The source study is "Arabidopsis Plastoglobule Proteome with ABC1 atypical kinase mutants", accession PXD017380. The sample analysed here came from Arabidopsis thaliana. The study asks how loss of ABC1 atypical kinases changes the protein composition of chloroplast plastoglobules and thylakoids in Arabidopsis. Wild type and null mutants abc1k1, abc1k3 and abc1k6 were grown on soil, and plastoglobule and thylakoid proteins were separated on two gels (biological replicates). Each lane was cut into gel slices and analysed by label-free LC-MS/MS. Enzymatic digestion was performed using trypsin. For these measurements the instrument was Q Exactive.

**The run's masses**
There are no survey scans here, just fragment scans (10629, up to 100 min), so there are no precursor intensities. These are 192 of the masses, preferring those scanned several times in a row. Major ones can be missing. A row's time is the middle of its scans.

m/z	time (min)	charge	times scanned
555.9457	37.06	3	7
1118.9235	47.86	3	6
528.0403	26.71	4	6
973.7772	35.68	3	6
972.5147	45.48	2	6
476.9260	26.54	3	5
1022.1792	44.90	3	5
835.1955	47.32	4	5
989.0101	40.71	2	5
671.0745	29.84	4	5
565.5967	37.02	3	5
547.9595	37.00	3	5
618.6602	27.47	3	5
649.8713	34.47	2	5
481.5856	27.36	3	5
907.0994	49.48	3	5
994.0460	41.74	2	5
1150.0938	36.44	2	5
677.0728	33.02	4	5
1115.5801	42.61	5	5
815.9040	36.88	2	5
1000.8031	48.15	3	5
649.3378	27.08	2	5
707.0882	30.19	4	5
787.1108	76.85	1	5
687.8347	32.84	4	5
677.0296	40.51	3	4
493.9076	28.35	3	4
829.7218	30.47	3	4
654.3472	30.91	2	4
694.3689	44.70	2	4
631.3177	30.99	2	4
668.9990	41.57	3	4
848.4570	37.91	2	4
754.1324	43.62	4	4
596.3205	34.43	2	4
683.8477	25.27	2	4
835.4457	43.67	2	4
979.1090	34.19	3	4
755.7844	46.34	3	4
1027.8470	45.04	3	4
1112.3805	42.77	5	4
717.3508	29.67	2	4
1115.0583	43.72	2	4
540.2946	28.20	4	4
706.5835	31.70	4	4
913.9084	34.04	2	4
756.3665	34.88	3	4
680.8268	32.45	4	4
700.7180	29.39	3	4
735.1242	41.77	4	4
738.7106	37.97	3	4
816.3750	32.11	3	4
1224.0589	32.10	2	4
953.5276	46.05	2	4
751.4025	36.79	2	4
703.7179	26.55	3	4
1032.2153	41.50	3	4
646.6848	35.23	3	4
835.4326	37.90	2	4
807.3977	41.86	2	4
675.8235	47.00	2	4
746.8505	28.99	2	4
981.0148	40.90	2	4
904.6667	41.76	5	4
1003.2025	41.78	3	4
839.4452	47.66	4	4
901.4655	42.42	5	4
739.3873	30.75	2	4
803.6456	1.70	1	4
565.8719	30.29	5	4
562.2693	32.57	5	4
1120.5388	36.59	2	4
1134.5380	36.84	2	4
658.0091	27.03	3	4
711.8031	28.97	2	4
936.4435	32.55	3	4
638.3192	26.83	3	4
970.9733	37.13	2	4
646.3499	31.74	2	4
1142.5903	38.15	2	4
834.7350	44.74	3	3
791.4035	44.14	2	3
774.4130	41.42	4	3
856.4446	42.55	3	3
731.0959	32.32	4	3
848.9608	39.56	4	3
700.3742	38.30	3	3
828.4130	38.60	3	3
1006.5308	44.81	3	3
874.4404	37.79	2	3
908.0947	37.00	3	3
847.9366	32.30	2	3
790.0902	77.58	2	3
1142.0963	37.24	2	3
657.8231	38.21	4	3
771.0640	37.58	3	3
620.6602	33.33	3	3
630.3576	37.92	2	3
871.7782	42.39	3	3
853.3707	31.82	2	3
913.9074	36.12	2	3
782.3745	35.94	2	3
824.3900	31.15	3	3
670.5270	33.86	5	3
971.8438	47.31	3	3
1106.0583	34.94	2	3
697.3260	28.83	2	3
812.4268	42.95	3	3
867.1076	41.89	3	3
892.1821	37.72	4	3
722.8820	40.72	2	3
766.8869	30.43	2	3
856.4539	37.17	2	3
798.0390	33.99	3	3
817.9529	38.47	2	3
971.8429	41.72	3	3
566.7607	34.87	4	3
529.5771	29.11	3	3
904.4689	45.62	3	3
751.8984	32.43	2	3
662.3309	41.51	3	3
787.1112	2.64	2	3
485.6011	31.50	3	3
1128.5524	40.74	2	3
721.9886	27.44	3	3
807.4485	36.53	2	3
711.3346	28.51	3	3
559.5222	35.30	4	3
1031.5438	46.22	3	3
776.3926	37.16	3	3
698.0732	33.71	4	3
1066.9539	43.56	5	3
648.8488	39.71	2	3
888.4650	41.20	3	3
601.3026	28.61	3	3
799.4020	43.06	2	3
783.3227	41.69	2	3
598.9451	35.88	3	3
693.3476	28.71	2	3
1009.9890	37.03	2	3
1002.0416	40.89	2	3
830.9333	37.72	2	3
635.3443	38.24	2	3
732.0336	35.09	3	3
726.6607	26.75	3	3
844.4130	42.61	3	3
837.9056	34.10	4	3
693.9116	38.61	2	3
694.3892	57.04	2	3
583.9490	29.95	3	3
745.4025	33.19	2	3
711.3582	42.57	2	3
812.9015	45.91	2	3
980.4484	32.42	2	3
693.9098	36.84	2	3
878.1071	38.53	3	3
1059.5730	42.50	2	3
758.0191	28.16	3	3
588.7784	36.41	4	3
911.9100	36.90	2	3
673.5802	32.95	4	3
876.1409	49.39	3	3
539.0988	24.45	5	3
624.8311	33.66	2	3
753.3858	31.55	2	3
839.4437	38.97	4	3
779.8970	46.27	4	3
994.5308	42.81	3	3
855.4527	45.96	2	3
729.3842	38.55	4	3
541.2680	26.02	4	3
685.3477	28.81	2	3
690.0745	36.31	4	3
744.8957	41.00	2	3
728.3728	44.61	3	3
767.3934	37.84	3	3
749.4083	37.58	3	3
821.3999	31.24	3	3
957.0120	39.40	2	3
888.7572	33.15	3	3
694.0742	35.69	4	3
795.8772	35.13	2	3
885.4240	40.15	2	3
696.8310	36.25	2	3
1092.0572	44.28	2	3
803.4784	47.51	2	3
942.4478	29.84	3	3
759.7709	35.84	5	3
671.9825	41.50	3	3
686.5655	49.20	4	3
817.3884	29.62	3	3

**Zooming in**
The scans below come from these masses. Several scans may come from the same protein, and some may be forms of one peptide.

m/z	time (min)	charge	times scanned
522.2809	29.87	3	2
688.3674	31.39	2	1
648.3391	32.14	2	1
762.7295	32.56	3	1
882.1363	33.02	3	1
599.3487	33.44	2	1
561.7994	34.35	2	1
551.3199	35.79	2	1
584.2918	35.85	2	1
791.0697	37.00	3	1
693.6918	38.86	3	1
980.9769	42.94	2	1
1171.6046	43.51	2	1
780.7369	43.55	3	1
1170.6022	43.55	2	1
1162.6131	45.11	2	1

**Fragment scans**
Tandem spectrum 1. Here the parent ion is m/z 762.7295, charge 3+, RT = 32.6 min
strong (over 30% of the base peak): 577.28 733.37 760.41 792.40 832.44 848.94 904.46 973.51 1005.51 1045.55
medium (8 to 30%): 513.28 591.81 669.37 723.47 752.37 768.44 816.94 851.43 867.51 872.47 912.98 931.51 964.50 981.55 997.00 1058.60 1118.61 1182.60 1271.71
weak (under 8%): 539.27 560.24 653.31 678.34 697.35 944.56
Peak annotations:
m/z 560.24: y5-NH3
m/z 577.28: y5
m/z 591.81: y11^2
m/z 669.37: y7-CH4SO
m/z 678.34: b13^2
m/z 733.37: y7
m/z 760.41: b7
m/z 768.44: y8-CH4SO
m/z 792.40: y16^2
m/z 816.94: y17-CH4SO^2
m/z 832.44: y8
m/z 848.94: y17^2
m/z 867.51: y9-CH4SO
m/z 904.46: b9
m/z 912.98: y18^2
m/z 931.51: y9
m/z 973.51: y20-CH4SO^2
m/z 981.55: y10-CH4SO
m/z 997.00: y20-NH3^2
m/z 1005.51: y20^2
m/z 1045.55: y10
m/z 1118.61: y11-CH4SO
m/z 1182.60: y11
Matches:
#1 YLGQQLGSGSLHNVVGVPM[+15.9949]SAR, probability 0.99

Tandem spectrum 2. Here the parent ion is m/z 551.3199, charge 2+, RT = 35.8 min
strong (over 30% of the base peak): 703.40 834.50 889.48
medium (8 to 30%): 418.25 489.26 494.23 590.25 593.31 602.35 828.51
Peak annotations:
m/z 489.26: y4
m/z 602.35: y5
m/z 703.40: y6
m/z 889.48: y7
Matches:
#1 LVWTLDQVK, probability 0.99

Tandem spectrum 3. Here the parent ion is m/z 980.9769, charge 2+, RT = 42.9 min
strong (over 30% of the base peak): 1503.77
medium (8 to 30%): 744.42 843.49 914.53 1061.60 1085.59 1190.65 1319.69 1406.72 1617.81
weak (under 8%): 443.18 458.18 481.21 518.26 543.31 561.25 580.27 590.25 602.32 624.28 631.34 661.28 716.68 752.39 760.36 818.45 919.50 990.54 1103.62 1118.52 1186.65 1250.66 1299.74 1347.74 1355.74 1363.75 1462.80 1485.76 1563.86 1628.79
Peak annotations:
m/z 518.26: y4
m/z 631.34: y5
m/z 661.28: internal PSEEFA
m/z 744.42: y6
m/z 752.39: y13^2
m/z 843.49: y7
m/z 914.53: y8
m/z 1061.60: y9
m/z 1190.65: y10
m/z 1319.69: y11
m/z 1406.72: y12
m/z 1485.76: y13-H2O
m/z 1503.77: y13
m/z 1617.81: y14
Matches:
#1 EDVNPSEEFAVILEVDR, probability 0.99

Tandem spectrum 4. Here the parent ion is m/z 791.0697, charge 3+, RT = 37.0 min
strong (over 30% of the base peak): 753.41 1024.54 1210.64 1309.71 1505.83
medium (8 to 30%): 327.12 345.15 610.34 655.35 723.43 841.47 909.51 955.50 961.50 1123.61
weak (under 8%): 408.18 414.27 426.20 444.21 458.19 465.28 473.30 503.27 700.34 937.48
Peak annotations:
m/z 345.15: b4-H2O
m/z 444.21: b5-H2O
m/z 610.34: y5
m/z 655.35: y11^2
m/z 723.43: y6
m/z 753.41: y13^2
m/z 909.51: y7
m/z 955.50: y17^2
m/z 1024.54: y8
m/z 1123.61: y9
m/z 1210.64: y10
m/z 1309.71: y11
m/z 1505.83: y13
Matches:
#1 STSSVSTSEPVVSVDWLHANLR, probability 0.90

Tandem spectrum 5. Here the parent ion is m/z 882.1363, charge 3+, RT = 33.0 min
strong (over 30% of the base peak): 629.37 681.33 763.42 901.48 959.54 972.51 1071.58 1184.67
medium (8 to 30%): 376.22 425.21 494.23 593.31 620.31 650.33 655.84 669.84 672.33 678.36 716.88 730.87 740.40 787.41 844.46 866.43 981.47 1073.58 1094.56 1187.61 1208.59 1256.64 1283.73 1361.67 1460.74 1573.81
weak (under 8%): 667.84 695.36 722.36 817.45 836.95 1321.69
Peak annotations:
m/z 376.22: y4
m/z 593.31: b6
m/z 629.37: y7
m/z 650.33: b7
m/z 672.33: b13-H2O^2
m/z 681.33: b13^2
m/z 722.36: b14-NH3^2
m/z 730.87: b14^2
m/z 740.40: y8-NH3
m/z 763.42: b8
m/z 787.41: b15^2
m/z 836.95: b16^2
m/z 844.46: y9
m/z 901.48: y10
m/z 959.54: b10
m/z 972.51: y11
m/z 1071.58: y12
m/z 1073.58: b11
m/z 1184.67: y13
m/z 1187.61: b12
m/z 1283.73: y14
m/z 1361.67: b13
m/z 1460.74: b14
m/z 1573.81: b15
Matches:
#1 AAAEHIGLPVNNC[+71.0371]VLVAGSQPGVSAAK, probability 0.90

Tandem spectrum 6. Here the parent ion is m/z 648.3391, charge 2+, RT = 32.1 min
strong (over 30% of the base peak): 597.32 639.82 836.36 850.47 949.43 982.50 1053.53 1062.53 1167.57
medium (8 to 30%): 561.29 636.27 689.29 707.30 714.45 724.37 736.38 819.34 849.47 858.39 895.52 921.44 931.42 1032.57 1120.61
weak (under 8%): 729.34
Peak annotations:
m/z 639.82: precursor-NH3^2
m/z 689.29: b6
m/z 819.34: b7-NH3
m/z 836.36: b7
m/z 982.50: y8
m/z 1053.53: y9
m/z 1062.53: b9
m/z 1167.57: y10
Matches:
#1 KNAMDEFLISK, probability 0.99

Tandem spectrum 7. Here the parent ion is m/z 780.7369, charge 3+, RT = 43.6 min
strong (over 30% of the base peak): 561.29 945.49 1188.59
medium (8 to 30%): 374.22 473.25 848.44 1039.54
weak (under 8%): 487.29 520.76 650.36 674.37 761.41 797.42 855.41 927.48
Peak annotations:
m/z 473.25: y9^2
m/z 487.29: b4
m/z 561.29: y5
m/z 650.36: b5
m/z 674.37: y6
m/z 761.41: y7
m/z 797.42: b6
m/z 848.44: y8
m/z 927.48: y16^2
m/z 945.49: y9
m/z 1039.54: b8
m/z 1188.59: y11
Matches:
#1 M[+15.9949]LLLYFNQIGWPSSLPTSEK, probability 0.99

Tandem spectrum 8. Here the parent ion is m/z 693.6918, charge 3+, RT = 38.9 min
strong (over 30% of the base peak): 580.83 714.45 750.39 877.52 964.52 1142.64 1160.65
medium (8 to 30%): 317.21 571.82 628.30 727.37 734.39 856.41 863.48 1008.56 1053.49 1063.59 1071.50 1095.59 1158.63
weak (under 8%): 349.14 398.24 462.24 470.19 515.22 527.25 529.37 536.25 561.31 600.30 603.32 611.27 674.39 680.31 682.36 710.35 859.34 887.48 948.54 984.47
Peak annotations:
m/z 317.21: y3
m/z 462.24: internal YGQL
m/z 529.37: y5
m/z 600.30: a6
m/z 603.32: y11-H2O^2
m/z 611.27: b6-NH3
m/z 628.30: b6
m/z 710.35: b7-NH3
m/z 714.45: y7
m/z 727.37: b7
m/z 856.41: b8
m/z 877.52: y8
m/z 984.47: b9
m/z 1008.56: y9
m/z 1053.49: b10-H2O
m/z 1071.50: b10
m/z 1095.59: y10
Matches:
#1 VIGDNEVEQSMYGQLVLGK, probability 0.90

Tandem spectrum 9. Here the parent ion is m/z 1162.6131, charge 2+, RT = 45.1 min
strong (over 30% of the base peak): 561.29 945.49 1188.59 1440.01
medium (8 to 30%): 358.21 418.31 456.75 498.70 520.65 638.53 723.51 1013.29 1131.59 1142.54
Relative to scan 7, the neutral mass is about 15.98 Da lighter. The peaks in common include scan 7's y5, y9 and y11.
Peak annotations:
m/z 358.21: b3
m/z 561.29: y5
m/z 945.49: y9
m/z 1188.59: y11
Matches:
#1 MLLLYFNQIGWPSSLPTSEK, probability 0.60

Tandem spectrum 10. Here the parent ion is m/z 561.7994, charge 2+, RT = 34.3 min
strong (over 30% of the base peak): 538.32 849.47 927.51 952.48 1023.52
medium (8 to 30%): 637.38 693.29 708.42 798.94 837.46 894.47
Peak annotations:
m/z 637.38: y5
m/z 708.42: y6
m/z 837.46: y7
m/z 952.48: y8
m/z 1023.52: y9
Matches:
#1 VADEAVFMIK, probability 0.99

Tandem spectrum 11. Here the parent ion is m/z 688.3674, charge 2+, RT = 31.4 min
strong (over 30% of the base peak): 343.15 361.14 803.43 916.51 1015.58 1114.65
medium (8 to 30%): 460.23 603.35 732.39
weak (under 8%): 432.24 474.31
Peak annotations:
m/z 343.15: b3-H2O
m/z 460.23: b4
m/z 474.31: y4
m/z 603.35: y5
m/z 732.39: y6
m/z 803.43: y7
m/z 916.51: y8
m/z 1015.58: y9
m/z 1114.65: y10
Matches:
#1 C[+57.0215]TVVIAEETVVR, probability 0.99

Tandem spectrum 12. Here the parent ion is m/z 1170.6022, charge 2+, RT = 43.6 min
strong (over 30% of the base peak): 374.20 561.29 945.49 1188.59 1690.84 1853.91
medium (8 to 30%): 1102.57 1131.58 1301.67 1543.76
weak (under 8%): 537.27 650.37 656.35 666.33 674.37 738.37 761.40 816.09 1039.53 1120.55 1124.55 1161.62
The same neutral mass as scan 7, in a different charge state and at about the same time. Recurring here: scan 7's b5, b8, y5, y6, y7, y9 and y11.
Peak annotations:
m/z 561.29: y5
m/z 650.37: b5
m/z 674.37: y6
m/z 761.40: y7
m/z 945.49: y9
m/z 1039.53: b8
m/z 1131.58: y10
m/z 1188.59: y11
m/z 1301.67: y12
m/z 1543.76: y14
m/z 1690.84: y15
m/z 1853.91: y16
Matches:
#1 M[+15.9949]LLLYFNQIGWPSSLPTSEK, probability 0.99

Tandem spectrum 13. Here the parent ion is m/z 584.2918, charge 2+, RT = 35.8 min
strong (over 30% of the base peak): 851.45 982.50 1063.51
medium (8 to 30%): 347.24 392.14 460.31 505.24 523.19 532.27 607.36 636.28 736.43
Peak annotations:
m/z 460.31: y4
m/z 523.19: internal MDEF
m/z 736.43: y6
m/z 851.45: y7
m/z 982.50: y8
Matches:
#1 NAMDEFLISK, probability 0.90

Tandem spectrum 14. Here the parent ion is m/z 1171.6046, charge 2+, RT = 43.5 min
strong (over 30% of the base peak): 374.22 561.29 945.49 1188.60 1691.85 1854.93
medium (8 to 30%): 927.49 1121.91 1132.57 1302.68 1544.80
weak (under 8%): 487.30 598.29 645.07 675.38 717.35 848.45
Peak annotations:
m/z 374.22: b3
m/z 487.30: b4
m/z 561.29: y5
m/z 848.45: y8
m/z 927.49: y9-H2O
m/z 945.49: y9
m/z 1188.60: y11
m/z 1544.80: y14
m/z 1691.85: y15
m/z 1854.93: y16
Matches:
#1 M[+15.9949]LLLYFN[+0.9840]QIGWPSSLPTSEK as its M+1 isotope, probability 0.70
#2 M[+15.9949]LLLYFNQ[+0.9840]IGWPSSLPTSEK as its M+1 isotope, probability 0.10
#3 M[+15.9949]LLLYFNQIGWPSSLPTSEK as its M+2 isotope, probability 0.05
A deamidated peptide is hard to tell from a heavier isotope of the unmodified one.

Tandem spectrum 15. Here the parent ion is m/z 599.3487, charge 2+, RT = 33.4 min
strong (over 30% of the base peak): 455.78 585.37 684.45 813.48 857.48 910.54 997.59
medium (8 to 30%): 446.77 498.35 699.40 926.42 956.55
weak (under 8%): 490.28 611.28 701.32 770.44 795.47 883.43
Peak annotations:
m/z 446.77: y8-H2O^2
m/z 455.78: y8^2
m/z 490.28: y9-H2O^2
m/z 498.35: y4
m/z 585.37: y5
m/z 684.45: y6
m/z 795.47: y7-H2O
m/z 813.48: y7
m/z 910.54: y8
m/z 997.59: y9
Matches:
#1 SLSPEVSPLLR, probability 0.99

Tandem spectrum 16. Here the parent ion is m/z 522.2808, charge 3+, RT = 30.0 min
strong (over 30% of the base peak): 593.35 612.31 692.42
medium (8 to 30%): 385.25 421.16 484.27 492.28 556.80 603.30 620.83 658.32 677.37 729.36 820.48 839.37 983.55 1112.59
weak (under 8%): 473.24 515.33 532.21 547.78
Peak annotations:
m/z 484.27: y12^3
m/z 492.28: y8^2
m/z 556.80: y9^2
m/z 593.35: y5
m/z 612.31: y10-NH3^2
m/z 620.83: y10^2
m/z 677.37: y11^2
m/z 692.42: y6
m/z 820.48: y7
m/z 983.55: y8
m/z 1112.59: y9
Matches:
#1 NPIQEYQVAHIPR, probability 0.99

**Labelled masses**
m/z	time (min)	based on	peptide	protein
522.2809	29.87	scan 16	NPIQEYQVAHIPR	STR1
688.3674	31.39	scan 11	C[+57.0215]TVVIAEETVVR	RPI4
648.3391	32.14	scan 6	KNAMDEFLISK	At5g45170 (Q6NMA9)
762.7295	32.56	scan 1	YLGQQLGSGSLHNVVGVPM[+15.9949]SAR	RPI4
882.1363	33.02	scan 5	AAAEHIGLPVNNC[+71.0371]VLVAGSQPGVSAAK	At5g45170 (Q6NMA9)
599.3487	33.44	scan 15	SLSPEVSPLLR	RPI4
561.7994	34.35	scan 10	VADEAVFMIK	RPI4
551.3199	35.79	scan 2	LVWTLDQVK	STR1
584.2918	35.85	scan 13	NAMDEFLISK	At5g45170 (Q6NMA9)
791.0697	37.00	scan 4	STSSVSTSEPVVSVDWLHANLR	STR1
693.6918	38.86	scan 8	VIGDNEVEQSMYGQLVLGK	At5g45170 (Q6NMA9)
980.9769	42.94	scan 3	EDVNPSEEFAVILEVDR	At5g45170 (Q6NMA9)
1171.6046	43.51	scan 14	M[+15.9949]LLLYFN[+0.9840]QIGWPSSLPTSEK as its M+1 isotope (uncertain)	At5g45170 (Q6NMA9)
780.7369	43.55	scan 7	M[+15.9949]LLLYFNQIGWPSSLPTSEK	At5g45170 (Q6NMA9)
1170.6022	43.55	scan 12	M[+15.9949]LLLYFNQIGWPSSLPTSEK	At5g45170 (Q6NMA9)
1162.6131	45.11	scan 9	MLLLYFNQIGWPSSLPTSEK (uncertain)	At5g45170 (Q6NMA9), if the peptide is right

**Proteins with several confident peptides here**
- Scans 1, 10, 11 and 15: 4 peptides of Probable ribose-5-phosphate isomerase 4, chloroplastic (RPI4, Q9FI13). These scans cover residues 32-42, 72-93, 154-163 and 263-274 of its 296 residues.
- Scans 2, 4 and 16: 3 peptides of Thiosulfate/3-mercaptopyruvate sulfurtransferase 1, mitochondrial (STR1, O64530). These scans cover residues 70-91, 110-122 and 247-255 of its 379 residues.
- Scans 3, 5, 6, 7, 8, 12, 13 and 14: 6 peptides of At5g45170 (At5g45170, Q6NMA9). These scans cover residues 71-87, 133-152, 164-174, 227-245 and 301-327 of its 372 residues. Scan 9 may belong here too.